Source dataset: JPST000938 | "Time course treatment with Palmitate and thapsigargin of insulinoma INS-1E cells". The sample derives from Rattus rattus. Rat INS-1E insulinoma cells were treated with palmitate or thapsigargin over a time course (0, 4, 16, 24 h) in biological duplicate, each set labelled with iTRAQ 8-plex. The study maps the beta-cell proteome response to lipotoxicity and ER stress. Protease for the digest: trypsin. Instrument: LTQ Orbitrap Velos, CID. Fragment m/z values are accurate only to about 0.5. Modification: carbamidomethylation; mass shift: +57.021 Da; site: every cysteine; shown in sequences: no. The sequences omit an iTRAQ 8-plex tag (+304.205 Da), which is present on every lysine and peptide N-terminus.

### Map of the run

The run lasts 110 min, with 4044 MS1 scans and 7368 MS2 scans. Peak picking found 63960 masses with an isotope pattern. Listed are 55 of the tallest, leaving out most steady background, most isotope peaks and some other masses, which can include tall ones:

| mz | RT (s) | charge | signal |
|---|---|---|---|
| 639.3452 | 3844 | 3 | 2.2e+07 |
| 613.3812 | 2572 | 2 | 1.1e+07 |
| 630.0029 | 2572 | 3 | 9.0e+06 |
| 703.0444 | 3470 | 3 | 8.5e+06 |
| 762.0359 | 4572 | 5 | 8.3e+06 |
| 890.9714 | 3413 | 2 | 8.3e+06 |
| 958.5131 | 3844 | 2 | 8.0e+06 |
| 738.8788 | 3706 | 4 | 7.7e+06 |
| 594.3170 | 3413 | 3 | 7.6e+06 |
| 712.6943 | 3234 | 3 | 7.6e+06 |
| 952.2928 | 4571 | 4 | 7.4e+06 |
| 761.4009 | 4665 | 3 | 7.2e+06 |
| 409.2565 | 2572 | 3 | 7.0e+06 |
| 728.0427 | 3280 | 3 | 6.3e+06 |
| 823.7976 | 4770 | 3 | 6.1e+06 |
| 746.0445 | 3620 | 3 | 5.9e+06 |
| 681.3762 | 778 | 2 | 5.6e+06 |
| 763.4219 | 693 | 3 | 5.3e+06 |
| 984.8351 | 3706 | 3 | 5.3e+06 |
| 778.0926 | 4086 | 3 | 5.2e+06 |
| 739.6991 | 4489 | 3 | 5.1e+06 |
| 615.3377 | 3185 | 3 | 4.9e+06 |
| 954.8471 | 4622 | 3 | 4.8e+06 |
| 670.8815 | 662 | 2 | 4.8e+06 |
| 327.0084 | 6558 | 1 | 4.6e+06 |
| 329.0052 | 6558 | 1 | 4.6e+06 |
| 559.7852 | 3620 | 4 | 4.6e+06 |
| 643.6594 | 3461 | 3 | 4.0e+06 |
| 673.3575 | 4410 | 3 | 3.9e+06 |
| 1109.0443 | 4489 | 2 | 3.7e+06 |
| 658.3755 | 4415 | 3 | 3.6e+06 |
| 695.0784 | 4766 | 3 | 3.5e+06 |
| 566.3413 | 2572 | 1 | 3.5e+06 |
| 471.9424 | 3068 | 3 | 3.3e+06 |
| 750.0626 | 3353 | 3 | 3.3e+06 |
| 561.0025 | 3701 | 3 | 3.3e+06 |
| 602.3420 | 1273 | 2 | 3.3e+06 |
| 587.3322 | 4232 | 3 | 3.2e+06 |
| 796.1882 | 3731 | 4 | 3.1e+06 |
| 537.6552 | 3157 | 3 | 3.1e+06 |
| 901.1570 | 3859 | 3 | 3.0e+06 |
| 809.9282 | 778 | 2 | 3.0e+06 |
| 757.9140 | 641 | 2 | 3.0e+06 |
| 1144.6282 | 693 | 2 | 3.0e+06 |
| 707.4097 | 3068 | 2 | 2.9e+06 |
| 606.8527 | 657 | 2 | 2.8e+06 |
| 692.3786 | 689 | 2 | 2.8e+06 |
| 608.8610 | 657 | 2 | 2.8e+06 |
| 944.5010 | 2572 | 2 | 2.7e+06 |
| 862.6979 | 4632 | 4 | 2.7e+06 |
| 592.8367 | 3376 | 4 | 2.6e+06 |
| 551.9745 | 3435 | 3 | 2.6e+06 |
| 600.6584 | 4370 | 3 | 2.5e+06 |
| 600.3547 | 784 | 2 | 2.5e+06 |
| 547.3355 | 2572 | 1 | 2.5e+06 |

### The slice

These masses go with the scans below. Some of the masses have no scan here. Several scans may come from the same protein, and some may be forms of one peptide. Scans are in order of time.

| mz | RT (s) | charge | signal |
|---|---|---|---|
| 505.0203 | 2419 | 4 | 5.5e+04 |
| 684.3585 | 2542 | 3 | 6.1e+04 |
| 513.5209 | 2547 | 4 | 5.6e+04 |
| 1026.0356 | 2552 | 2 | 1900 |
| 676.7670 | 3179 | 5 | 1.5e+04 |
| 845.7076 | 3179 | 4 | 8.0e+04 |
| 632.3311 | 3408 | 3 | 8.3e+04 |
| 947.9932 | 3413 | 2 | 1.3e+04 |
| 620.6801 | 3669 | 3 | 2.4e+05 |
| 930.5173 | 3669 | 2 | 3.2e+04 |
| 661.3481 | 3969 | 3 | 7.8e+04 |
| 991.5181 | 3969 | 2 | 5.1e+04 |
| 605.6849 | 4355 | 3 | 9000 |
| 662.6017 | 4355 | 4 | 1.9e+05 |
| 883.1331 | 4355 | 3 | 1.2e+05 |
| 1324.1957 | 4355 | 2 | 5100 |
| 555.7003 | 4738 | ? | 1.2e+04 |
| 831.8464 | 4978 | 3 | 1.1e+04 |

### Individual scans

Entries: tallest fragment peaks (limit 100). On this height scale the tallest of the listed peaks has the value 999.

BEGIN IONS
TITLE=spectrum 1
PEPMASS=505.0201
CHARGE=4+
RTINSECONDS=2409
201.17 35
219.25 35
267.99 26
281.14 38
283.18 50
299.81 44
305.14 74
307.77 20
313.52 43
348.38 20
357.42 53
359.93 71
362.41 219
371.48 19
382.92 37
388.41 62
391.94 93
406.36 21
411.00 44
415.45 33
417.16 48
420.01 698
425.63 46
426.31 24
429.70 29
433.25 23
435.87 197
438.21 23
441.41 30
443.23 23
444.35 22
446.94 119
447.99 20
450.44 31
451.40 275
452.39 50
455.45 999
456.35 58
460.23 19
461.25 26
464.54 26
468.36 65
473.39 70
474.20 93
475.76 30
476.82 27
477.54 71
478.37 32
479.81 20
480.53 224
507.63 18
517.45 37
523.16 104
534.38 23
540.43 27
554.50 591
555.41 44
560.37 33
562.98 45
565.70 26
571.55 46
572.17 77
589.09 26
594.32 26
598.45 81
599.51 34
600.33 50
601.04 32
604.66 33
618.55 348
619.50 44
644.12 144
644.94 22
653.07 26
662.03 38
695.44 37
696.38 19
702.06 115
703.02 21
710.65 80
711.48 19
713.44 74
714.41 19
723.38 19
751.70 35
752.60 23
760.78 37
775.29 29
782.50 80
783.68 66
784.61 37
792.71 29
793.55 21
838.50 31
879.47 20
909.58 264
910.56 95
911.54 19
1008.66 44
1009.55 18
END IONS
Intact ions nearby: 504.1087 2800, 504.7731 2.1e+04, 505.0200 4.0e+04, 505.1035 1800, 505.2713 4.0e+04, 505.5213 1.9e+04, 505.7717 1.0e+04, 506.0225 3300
Labelled peaks: 451.40 (y1 +K) | 598.45 (y2 +M[+15.9949]) | 713.44 (y3 +D) | 782.50 (y4 +S[-18.0106]) | 391.94 (y4^2) | 910.56 (y5 +Q) | 362.41 (b3^2 +RFD) | 838.50 (b4 +D) | 420.01 (b4^2) | 909.58 (b5 +A) | 455.45 (b5^2) | 1008.66 (b6 +V) | 554.50 (b7^2 +V) | 618.55 (b8^2 +Q) | 644.12 (b9-H2O^2) | 452.39 (y1 iso1) | 599.51 (y2 iso1) | 714.41 (y3 iso1) | 911.54 (y5 iso1)
Ranking:
1) RFDDAVVQS[-18.0106]DM[+15.9949]K (prob. 0.75)
2) RFDDAVVQSD[-18.0106]M[+15.9949]K (prob. 0.10)
Protein: Heat shock cognate 71 kDa protein (Hspa8, P63018, Rattus norvegicus)

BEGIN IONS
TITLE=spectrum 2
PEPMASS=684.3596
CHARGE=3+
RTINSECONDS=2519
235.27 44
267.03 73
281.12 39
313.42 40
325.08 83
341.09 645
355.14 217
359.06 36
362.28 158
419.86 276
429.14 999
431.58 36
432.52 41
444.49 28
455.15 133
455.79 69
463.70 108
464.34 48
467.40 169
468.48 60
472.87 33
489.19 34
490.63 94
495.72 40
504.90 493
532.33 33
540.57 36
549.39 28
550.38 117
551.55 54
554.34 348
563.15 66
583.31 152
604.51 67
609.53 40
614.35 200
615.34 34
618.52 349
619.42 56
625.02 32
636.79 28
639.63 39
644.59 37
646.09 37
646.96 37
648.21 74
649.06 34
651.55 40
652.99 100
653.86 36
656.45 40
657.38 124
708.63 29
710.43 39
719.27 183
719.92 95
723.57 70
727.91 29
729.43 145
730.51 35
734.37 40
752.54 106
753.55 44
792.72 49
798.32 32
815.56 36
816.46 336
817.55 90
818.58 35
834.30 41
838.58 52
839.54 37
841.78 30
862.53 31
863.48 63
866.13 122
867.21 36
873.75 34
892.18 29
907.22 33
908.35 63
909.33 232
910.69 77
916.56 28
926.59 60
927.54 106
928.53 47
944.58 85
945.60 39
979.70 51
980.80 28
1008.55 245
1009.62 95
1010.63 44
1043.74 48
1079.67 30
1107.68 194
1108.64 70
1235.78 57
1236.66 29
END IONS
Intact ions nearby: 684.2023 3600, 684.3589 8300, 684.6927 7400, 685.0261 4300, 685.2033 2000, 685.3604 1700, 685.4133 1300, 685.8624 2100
Labelled peaks: 614.35 (y2 +M[+31.9898]K) | 729.43 (y3 +D) | 816.46 (y4 +S) | 944.58 (y5 +Q) | 723.57 (b3 +RFD) | 362.28 (b3^2) | 838.58 (b4 +D) | 419.86 (b4^2) | 455.15 (b5^2 +A) | 1008.55 (b6 +V) | 504.90 (b6^2) | 1107.68 (b7 +V) | 554.34 (b7^2) | 1235.78 (b8 +Q) | 618.52 (b8^2) | 719.27 (b10^2 +SD) | 927.54 (y5-NH3) | 652.99 (b9-H2O^2) | 615.34 (y2 iso1) | 730.51 (y3 iso1) | 817.55 (y4 iso1) | 928.53 (y5-NH3 iso1) | 945.60 (y5 iso1) | 1009.62 (b6 iso1) | 1108.64 (b7 iso1) | 1236.66 (b8 iso1)
Ranking:
1) RFDDAVVQSDM[+31.9898]K (prob. 0.90)
Protein: Heat shock cognate 71 kDa protein (Hspa8, P63018, Rattus norvegicus)

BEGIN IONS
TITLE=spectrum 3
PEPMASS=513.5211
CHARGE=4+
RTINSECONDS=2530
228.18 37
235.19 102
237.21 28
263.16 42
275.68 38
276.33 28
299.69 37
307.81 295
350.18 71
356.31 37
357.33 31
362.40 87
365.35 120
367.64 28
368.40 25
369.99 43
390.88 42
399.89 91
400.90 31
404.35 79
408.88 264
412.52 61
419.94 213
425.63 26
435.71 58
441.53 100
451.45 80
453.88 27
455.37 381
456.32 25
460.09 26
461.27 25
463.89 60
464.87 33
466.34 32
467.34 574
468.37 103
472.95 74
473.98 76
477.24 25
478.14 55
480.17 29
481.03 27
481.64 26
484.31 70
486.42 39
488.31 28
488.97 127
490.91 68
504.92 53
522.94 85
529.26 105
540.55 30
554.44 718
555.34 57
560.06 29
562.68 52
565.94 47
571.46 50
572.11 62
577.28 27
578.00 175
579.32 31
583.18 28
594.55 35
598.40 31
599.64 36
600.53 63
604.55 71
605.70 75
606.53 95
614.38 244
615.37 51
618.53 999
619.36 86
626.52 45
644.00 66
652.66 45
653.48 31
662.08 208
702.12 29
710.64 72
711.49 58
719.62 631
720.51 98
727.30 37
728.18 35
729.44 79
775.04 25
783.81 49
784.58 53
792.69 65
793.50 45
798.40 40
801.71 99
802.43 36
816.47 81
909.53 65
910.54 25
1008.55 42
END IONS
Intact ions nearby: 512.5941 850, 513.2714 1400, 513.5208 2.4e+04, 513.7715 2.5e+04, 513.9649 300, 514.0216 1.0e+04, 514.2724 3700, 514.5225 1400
The same neutral mass as scan 2, at another charge and at about the same time. The peaks in common include that scan's b5^2, b6, b7^2, b8^2, b10^2, y2, y3 and y4.
Labelled peaks: 451.45 (y1 +K) | 614.38 (y2 +M[+31.9898]) | 307.81 (y2^2) | 729.44 (y3 +D) | 365.35 (y3^2) | 816.47 (y4 +S) | 408.88 (y4^2) | 362.40 (b3^2 +RFD) | 419.94 (b4^2 +D) | 909.53 (b5 +A) | 455.37 (b5^2) | 1008.55 (b6 +V) | 554.44 (b7^2 +V) | 618.53 (b8^2 +Q) | 662.08 (b9^2 +S) | 719.62 (b10^2 +D) | 615.37 (y2 iso1) | 910.54 (b5 iso1)
Ranking:
1) RFDDAVVQSDM[+31.9898]K (prob. 0.90)
Protein: Heat shock cognate 71 kDa protein (Hspa8, P63018, Rattus norvegicus)

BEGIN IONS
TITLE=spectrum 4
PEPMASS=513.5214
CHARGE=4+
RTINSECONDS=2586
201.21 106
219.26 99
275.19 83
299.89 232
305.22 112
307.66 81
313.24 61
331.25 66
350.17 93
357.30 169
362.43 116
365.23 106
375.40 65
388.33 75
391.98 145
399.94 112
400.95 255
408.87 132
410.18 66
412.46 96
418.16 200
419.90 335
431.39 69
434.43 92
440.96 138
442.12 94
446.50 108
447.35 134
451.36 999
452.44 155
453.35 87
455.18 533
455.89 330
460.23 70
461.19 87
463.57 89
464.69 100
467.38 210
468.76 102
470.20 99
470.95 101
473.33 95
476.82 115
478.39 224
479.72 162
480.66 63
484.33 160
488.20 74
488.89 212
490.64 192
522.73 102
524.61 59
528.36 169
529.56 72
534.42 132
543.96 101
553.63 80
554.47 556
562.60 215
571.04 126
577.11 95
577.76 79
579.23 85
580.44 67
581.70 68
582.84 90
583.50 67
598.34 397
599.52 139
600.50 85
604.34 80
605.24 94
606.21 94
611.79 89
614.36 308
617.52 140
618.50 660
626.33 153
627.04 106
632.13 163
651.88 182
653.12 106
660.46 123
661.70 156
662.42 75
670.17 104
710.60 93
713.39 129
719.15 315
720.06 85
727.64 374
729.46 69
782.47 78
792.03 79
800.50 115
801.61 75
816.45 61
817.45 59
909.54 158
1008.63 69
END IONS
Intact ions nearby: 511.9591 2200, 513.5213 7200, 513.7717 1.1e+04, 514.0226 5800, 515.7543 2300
Same neutral mass as scan 2, at another charge. Shared peaks include scan 2's b5^2, b6, b7^2, b8^2, b10^2, y2, y3 and y4.
Labelled peaks: 451.36 (y1 +K) | 614.36 (y2 +M[+31.9898]) | 729.46 (y3 +D) | 816.45 (y4 +S) | 362.43 (b3^2 +RFD) | 419.90 (b4^2 +D) | 909.54 (b5 +A) | 455.18 (b5^2) | 1008.63 (b6 +V) | 554.47 (b7^2 +V) | 618.50 (b8^2 +Q) | 719.15 (b10^2 +SD) | 792.03 (b11-H2O^2) | 452.44 (y1 iso1)
Ranking:
1) RFDDAVVQSDM[+31.9898]K (prob. 0.90)
Protein: Heat shock cognate 71 kDa protein (Hspa8, P63018, Rattus norvegicus)

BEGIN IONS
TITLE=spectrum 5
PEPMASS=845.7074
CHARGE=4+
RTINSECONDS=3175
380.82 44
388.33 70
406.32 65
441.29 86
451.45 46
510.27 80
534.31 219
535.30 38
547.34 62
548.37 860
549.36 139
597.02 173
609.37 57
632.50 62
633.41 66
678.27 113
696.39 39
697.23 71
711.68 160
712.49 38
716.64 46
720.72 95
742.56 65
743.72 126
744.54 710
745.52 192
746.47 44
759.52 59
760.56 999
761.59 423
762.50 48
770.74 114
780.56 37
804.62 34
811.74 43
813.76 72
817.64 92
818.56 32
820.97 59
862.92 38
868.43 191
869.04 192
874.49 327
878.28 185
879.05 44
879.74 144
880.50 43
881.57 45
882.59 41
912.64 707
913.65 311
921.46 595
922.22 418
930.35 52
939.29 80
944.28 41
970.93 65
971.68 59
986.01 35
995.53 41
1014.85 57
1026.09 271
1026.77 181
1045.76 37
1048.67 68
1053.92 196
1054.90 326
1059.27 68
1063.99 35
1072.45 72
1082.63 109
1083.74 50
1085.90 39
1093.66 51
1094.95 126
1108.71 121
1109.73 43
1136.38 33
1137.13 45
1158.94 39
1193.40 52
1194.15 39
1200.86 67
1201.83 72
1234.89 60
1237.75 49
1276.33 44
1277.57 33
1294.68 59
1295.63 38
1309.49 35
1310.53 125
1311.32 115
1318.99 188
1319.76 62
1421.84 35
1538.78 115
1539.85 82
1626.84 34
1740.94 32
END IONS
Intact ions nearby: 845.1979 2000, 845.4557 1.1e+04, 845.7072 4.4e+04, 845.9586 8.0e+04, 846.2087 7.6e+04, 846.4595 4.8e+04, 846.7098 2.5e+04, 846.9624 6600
Labelled peaks: 451.45 (y1 +K) | 548.37 (y2 +P) | 760.56 (y4 +PD) | 380.82 (y4^2) | 597.02 (y5^2 +K) | 632.50 (y6^2 +A) | 770.74 (y8^2 +M[+15.9949]E) | 878.28 (y10^2 +NT) | 1014.85 (y13^2 +SVS) | 1234.89 (y17^2) | 1318.99 (y19^2 +PA) | 879.74 (y19^3) | 406.32 (b1 +T) | 534.31 (b2 +Q) | 744.54 (b4 +PI) | 912.64 (b6 +PA) | 1108.71 (b8 +PV) | 1237.75 (b9 +E) | 720.72 (b11^2 +DS) | 1538.78 (b12 +V) | 1059.27 (b17^2) | 1094.95 (b18^2 +A) | 742.56 (y4-H2O) | 1421.84 (b11-H2O) | 711.68 (b11-H2O^2) | 921.46 (y11^2 or b15^2) | 1310.53 (b19^2 or y19-NH3^2) | 535.30 (b2 iso1) | 549.36 (y2 iso1) | 745.52 (b4 iso1) | 761.59 (y4 iso1) | 913.65 (b6 iso1) | 1109.73 (b8 iso1)
Ranking:
1) TQPIPAPVEDSVSNTM[+15.9949]EAKPDPK (prob. 0.99)
Protein: Cytoskeleton-associated protein 5 (Ckap5, A0A8I6ALB1, Rattus norvegicus)

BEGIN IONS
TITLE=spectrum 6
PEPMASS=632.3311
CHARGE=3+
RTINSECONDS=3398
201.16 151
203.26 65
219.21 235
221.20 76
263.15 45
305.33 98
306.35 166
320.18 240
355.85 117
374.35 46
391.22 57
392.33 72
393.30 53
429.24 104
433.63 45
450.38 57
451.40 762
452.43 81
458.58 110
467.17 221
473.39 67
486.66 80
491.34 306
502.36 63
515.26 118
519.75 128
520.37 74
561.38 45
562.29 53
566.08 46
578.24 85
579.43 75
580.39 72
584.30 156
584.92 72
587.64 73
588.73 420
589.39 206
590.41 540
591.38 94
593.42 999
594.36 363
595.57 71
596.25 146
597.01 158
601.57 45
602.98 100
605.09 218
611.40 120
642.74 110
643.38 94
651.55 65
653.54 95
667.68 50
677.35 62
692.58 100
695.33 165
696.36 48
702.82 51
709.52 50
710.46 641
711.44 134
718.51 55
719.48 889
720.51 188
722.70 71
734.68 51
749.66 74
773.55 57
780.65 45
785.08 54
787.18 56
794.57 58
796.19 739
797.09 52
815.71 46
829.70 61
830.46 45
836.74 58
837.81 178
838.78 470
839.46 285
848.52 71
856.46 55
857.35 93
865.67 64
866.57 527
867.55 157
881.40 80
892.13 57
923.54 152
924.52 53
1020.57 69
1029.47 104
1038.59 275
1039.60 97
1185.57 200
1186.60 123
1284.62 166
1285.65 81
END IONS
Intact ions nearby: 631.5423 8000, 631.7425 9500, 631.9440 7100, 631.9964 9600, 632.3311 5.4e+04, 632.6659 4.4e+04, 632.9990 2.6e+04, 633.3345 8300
Labelled peaks: 451.40 (y1 +K) | 611.40 (y2 +C) | 306.35 (y2^2) | 710.46 (y3 +V) | 355.85 (y3^2) | 857.35 (y4 +M[+15.9949]) | 429.24 (y4^2) | 486.66 (y5^2 +D) | 1029.47 (y6 +G) | 515.26 (y6^2) | 588.73 (y7^2 +F) | 653.54 (y8^2 +E) | 702.82 (y9^2 +V) | 392.33 (b1 +S) | 491.34 (b2 +V) | 590.41 (b3 +V) | 719.48 (b4 +E) | 866.57 (b5 +F) | 923.54 (b6 +G) | 1038.59 (b7 +D) | 519.75 (b7^2) | 1185.57 (b8 +M[+15.9949]) | 1284.62 (b9 +V) | 642.74 (b9^2) | 839.46 (y4-H2O) | 473.39 (b2-H2O) | 848.52 (b5-H2O) | 1020.57 (b7-H2O) | 584.30 (b8-H2O^2) | 593.42 (b8^2 or y2-H2O) | 452.43 (y1 iso1) | 591.38 (b3 iso1) | 711.44 (y3 iso1) | 720.51 (b4 iso1) | 867.55 (b5 iso1) | 924.52 (b6 iso1) | 1039.60 (b7 iso1) | 1186.60 (b8 iso1) | 1285.65 (b9 iso1)
Ranking:
1) SVVEFGDM[+15.9949]VCK (prob. 0.99)
Protein: Transcriptional regulator ATRX (Atrx, A0A8I6GFB1, Rattus norvegicus)

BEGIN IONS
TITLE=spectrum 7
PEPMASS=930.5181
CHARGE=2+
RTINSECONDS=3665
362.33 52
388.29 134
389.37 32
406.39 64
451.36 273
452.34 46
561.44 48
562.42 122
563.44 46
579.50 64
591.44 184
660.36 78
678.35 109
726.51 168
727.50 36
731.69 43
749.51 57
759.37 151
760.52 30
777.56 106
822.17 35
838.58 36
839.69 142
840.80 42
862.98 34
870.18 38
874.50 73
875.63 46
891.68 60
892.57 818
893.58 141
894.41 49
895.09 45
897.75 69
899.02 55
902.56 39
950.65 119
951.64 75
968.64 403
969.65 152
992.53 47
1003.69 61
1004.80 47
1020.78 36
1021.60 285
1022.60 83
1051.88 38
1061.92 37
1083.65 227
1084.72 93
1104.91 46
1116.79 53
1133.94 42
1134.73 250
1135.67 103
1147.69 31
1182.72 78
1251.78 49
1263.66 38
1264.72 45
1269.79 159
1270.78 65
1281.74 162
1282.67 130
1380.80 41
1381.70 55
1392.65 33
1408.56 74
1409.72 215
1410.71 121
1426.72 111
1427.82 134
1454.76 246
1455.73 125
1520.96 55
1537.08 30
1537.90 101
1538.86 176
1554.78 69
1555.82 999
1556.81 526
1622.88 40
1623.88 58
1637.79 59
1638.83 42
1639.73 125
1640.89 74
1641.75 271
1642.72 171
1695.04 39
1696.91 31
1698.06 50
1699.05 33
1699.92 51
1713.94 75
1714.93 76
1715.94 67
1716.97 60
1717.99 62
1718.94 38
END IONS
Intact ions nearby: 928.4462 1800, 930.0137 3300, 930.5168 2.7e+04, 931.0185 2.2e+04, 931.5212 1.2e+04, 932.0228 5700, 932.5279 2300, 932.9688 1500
Labelled peaks: 451.36 (y1 +K) | 579.50 (y2 +Q) | 726.51 (y3 +F) | 839.69 (y4 +L) | 968.64 (y5 +E) | 1083.65 (y6 +D) | 1182.72 (y7 +V) | 1269.79 (y8 +S) | 1454.76 (y10 +GQ) | 406.39 (b1 +T) | 591.44 (b3 +GQ) | 678.35 (b4 +S) | 777.56 (b5 +V) | 892.57 (b6 +D) | 1021.60 (b7 +E) | 1134.73 (b8 +L) | 1281.74 (b9 +F) | 1409.72 (b10 +Q) | 561.44 (y2-H2O) | 562.42 (y2-NH3) | 950.65 (y5-H2O) | 1251.78 (y8-H2O) | 1380.80 (y9-NH3) | 660.36 (b4-H2O) | 874.50 (b6-H2O) | 1263.66 (b9-H2O) | 1264.72 (b9-NH3) | 749.51 (a5) | 452.34 (y1 iso1) | 727.50 (y3 iso1) | 840.80 (y4 iso1) | 893.58 (b6 iso1) | 969.65 (y5 iso1) | 1022.60 (b7 iso1) | 1084.72 (y6 iso1) | 1135.67 (b8 iso1) | 1270.78 (y8 iso1) | 1282.67 (b9 iso1) | 1410.71 (b10 iso1) | 1455.73 (y10 iso1)
Ranking:
1) TGQSVDELFQK (prob. 0.99)
Protein: RAB24, member RAS oncogene family (Rab24, A0A096MKB0, Rattus norvegicus)

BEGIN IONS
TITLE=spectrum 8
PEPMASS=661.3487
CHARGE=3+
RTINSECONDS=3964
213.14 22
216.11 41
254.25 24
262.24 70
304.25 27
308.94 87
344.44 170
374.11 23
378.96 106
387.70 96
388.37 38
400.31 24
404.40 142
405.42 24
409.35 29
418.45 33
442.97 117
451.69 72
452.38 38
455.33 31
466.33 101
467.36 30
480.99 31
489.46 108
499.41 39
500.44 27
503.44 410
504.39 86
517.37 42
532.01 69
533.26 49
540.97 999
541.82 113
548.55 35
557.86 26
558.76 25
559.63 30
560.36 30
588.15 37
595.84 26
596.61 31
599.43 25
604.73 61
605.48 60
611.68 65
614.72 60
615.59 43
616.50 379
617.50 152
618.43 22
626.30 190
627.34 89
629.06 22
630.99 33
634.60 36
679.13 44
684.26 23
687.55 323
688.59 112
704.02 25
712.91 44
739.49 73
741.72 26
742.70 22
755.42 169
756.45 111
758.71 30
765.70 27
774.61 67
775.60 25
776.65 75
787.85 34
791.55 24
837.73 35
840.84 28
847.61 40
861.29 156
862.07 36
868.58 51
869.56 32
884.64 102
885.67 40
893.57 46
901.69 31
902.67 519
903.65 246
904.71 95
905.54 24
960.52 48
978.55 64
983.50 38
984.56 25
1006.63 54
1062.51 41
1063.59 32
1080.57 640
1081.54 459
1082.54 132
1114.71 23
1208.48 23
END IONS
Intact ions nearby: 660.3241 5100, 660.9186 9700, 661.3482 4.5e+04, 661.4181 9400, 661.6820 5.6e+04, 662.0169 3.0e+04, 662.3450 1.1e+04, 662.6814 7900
Labelled peaks: 262.24 (y2 +SR) | 409.35 (y3 +F) | 466.33 (y4 +G) | 626.30 (y5 +C) | 755.42 (y6 +E) | 868.58 (y7 +L) | 983.50 (y8 +D) | 1080.57 (y9 +P) | 540.97 (y9^2) | 404.40 (b1 +V) | 503.44 (b2 +V) | 616.50 (b3 +L) | 308.94 (b3^2) | 687.55 (b4 +A) | 344.44 (b4^2) | 774.61 (b5 +S) | 902.67 (b6 +Q) | 1114.71 (b8 +PD) | 861.29 (b13^2) | 884.64 (b6-H2O) | 405.42 (b1 iso1) | 467.36 (y4 iso1) | 504.39 (b2 iso1) | 617.50 (b3 iso1) | 627.34 (y5 iso1) | 688.59 (b4 iso1) | 775.60 (b5 iso1) | 869.56 (y7 iso1) | 903.65 (b6 iso1) | 984.56 (y8 iso1) | 1081.54 (y9 iso1)
Ranking:
1) VVLASQPDLECGFSR (prob. 0.99)
Protein: Cleavage and polyadenylation specificity factor subunit 2 (Cpsf2, A0A0G2KA08, Rattus norvegicus)

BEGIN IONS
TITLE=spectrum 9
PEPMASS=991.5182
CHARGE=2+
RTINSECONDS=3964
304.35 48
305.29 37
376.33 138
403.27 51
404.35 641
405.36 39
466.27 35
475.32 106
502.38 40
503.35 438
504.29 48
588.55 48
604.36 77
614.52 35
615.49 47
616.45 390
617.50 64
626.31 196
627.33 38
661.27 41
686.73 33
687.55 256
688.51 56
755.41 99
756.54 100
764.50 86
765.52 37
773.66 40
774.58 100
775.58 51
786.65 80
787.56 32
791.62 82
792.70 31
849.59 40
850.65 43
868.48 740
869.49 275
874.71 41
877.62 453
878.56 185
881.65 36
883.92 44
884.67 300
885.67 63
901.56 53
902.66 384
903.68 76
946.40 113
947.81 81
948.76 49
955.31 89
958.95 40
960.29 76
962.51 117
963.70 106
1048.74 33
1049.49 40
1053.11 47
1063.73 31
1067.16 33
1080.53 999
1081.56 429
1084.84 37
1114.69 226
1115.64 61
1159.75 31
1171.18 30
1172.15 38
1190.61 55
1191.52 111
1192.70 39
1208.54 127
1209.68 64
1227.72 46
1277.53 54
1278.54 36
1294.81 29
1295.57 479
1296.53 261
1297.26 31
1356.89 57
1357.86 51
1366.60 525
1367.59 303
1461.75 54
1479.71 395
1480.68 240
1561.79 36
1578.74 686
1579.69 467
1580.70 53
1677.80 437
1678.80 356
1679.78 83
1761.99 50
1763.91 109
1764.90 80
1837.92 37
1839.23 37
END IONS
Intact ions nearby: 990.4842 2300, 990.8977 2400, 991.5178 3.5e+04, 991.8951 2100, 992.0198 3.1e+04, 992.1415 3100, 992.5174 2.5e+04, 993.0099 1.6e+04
The same neutral mass as scan 8, at another charge and at about the same time. The peaks in common include scan 8's b5, b6, b8, y4, y5, y6, y7 and y9.
Labelled peaks: 466.27 (y4) | 626.31 (y5 +C) | 755.41 (y6 +E) | 868.48 (y7 +L) | 1080.53 (y9 +PD) | 1208.54 (y10 +Q) | 1295.57 (y11 +S) | 1366.60 (y12 +A) | 1479.71 (y13 +L) | 1578.74 (y14 +V) | 404.35 (b1 +V) | 503.35 (b2 +V) | 616.45 (b3 +L) | 687.55 (b4 +A) | 774.58 (b5 +S) | 902.66 (b6 +Q) | 1114.69 (b8 +PD) | 1227.72 (b9 +L) | 1356.89 (b10 +E) | 1190.61 (y10-H2O) | 1191.52 (y10-NH3) | 1277.53 (y11-H2O) | 1461.75 (y13-H2O) | 1561.79 (y14-NH3) | 756.54 (b5-H2O) | 884.67 (b6-H2O) | 376.33 (a1) | 475.32 (a2) | 588.55 (a3) | 874.71 (a6) | 405.36 (b1 iso1) | 504.29 (b2 iso1) | 617.50 (b3 iso1) | 627.33 (y5 iso1) | 688.51 (b4 iso1) | 775.58 (b5 iso1) | 869.49 (y7 iso1) | 903.68 (b6 iso1) | 1081.56 (y9 iso1) | 1115.64 (b8 iso1) | 1192.70 (y10-NH3 iso1) | 1296.53 (y11 iso1) | 1357.86 (b10 iso1) | 1367.59 (y12 iso1) | 1480.68 (y13 iso1) | 1579.69 (y14 iso1)
Ranking:
1) VVLASQPDLECGFSR (prob. 0.99)
Protein: Cleavage and polyadenylation specificity factor subunit 2 (Cpsf2, A0A0G2KA08, Rattus norvegicus)

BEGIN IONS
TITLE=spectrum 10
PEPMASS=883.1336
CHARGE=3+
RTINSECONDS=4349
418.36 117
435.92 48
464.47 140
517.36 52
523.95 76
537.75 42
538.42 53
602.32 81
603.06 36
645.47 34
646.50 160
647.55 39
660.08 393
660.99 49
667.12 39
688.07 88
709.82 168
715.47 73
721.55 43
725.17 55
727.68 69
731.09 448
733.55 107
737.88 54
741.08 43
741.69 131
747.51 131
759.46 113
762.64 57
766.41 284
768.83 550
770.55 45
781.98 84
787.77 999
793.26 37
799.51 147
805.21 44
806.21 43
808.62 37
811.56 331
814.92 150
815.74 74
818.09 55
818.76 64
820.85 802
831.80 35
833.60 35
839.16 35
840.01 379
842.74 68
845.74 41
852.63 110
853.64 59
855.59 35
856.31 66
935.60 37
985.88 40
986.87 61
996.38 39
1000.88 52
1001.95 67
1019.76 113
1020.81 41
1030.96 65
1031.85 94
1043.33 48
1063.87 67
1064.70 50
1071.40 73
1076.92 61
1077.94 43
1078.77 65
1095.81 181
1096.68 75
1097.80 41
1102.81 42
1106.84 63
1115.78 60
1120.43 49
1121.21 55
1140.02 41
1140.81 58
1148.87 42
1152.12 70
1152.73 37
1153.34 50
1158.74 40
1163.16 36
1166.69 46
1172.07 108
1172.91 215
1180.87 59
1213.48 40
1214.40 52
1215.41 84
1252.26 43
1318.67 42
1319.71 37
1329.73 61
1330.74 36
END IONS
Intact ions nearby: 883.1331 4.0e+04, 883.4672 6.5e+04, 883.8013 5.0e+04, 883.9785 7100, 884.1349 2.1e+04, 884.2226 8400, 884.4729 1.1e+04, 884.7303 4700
Labelled peaks: 1019.76 (y7) | 1166.69 (y8 +M[+15.9949]) | 1329.73 (y9 +Y) | 418.36 (b1 +L) | 517.36 (b2 +V) | 646.50 (b3 +E) | 733.55 (b4 +S) | 464.47 (b6^2 +HG) | 602.32 (b8^2 +FE) | 1318.67 (b9 +D) | 660.08 (b9^2) | 741.69 (b10^2 +Y) | 814.92 (b11^2 +M[+15.9949]) | 688.07 (b12^3 +K) | 1095.81 (b13^2 +E) | 731.09 (b13^3) | 768.83 (b14^3 +L) | 820.85 (b16^3 +GV) | 787.77 (y11^2 or b15^3) | 852.63 (b5-H2O or y12-NH3^2) | 1172.07 (b15-H2O^2 or b15-NH3^2) | 647.55 (b3 iso1) | 1020.81 (y7 iso1) | 1319.71 (b9 iso1) | 1330.74 (y9 iso1)
Ranking:
1) LVESHGFEDYM[+15.9949]KELGVGL (prob. 0.99)
Protein: Fatty acid-binding protein 5 (Fabp5, P55053, Rattus norvegicus)

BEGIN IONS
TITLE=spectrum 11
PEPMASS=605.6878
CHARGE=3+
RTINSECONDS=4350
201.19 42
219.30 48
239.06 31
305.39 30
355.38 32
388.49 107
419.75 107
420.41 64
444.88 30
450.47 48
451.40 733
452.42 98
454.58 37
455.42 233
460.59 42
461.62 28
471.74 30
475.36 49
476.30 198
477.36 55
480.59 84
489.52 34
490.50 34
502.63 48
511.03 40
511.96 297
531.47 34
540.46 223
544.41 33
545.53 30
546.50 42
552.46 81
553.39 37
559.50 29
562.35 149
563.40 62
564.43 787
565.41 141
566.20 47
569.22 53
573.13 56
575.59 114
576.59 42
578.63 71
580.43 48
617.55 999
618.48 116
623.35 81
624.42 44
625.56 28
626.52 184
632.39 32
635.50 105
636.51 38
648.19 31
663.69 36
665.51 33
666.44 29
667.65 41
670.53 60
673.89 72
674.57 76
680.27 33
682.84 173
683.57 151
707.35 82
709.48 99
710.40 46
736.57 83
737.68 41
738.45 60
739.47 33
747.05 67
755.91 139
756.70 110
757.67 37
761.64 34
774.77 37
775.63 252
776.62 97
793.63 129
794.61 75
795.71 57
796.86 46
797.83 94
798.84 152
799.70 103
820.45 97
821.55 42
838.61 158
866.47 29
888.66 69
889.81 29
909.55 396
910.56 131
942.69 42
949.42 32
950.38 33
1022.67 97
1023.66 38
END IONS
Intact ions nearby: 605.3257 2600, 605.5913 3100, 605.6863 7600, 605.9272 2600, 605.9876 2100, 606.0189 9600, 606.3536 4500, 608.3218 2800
Labelled peaks: 451.40 (y1 +K) | 564.43 (y2 +L) | 635.50 (y3 +A) | 736.57 (y4 +T) | 793.63 (y5 +G) | 489.52 (y7^2 +AL) | 562.35 (b3 +DAA) | 709.48 (b4 +F) | 838.61 (b5 +E) | 909.55 (b6 +A) | 455.42 (b6^2) | 1022.67 (b7 +L) | 511.96 (b7^2) | 540.46 (b8^2 +G) | 626.52 (b10^2 +TA) | 682.84 (b11^2 +L) | 546.50 (y2-H2O) | 775.63 (y5-H2O) | 544.41 (b3-H2O) | 820.45 (b5-H2O) | 617.55 (b10-H2O^2 or y3-H2O) | 452.42 (y1 iso1) | 563.40 (b3 iso1) | 565.41 (y2 iso1) | 636.51 (y3 iso1) | 710.40 (b4 iso1) | 737.68 (y4 iso1) | 776.62 (y5-H2O iso1) | 794.61 (y5 iso1) | 821.55 (b5-H2O iso1) | 910.56 (b6 iso1) | 1023.66 (b7 iso1)
Ranking:
1) DAAFEALGTALK (prob. 0.99)
Protein: Cytoskeleton-associated protein 5 (Ckap5, A0A8I6ALB1, Rattus norvegicus)

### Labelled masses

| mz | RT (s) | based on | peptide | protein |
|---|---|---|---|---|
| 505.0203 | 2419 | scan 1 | RFDDAVVQS[-18.0106]DM[+15.9949]K (site uncertain) | Hspa8 |
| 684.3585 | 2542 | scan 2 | RFDDAVVQSDM[+31.9898]K | Hspa8 |
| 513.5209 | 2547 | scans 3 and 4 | RFDDAVVQSDM[+31.9898]K | Hspa8 |
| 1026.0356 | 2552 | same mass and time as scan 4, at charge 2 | RFDDAVVQSDM[+31.9898]K | Hspa8 |
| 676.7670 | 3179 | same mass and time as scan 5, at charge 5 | TQPIPAPVEDSVSNTM[+15.9949]EAKPDPK | Ckap5 |
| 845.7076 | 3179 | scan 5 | TQPIPAPVEDSVSNTM[+15.9949]EAKPDPK | Ckap5 |
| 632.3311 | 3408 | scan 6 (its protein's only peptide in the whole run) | SVVEFGDM[+15.9949]VCK | Atrx (rests on one peptide) |
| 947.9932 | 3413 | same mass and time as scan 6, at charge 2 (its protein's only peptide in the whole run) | SVVEFGDM[+15.9949]VCK | Atrx (rests on one peptide) |
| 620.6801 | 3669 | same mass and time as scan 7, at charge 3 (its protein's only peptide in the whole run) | TGQSVDELFQK | Rab24 (rests on one peptide) |
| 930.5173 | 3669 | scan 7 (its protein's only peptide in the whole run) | TGQSVDELFQK | Rab24 (rests on one peptide) |
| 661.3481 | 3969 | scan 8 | VVLASQPDLECGFSR | Cpsf2 |
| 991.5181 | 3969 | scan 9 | VVLASQPDLECGFSR | Cpsf2 |
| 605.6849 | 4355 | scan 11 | DAAFEALGTALK | Ckap5 |
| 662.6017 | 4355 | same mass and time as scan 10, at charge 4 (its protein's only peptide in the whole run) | LVESHGFEDYM[+15.9949]KELGVGL | Fabp5 (rests on one peptide) |
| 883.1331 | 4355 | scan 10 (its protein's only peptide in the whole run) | LVESHGFEDYM[+15.9949]KELGVGL | Fabp5 (rests on one peptide) |
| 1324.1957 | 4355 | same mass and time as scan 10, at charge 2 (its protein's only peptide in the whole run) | LVESHGFEDYM[+15.9949]KELGVGL | Fabp5 (rests on one peptide) |
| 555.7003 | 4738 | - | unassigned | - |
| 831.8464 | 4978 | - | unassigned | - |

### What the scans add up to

- Scans 5 and 11: 2 peptides of Cytoskeleton-associated protein 5 (Ckap5, A0A8I6ALB1, Rattus norvegicus). These scans cover residues 457-468 and 1103-1125 of its 2040 residues.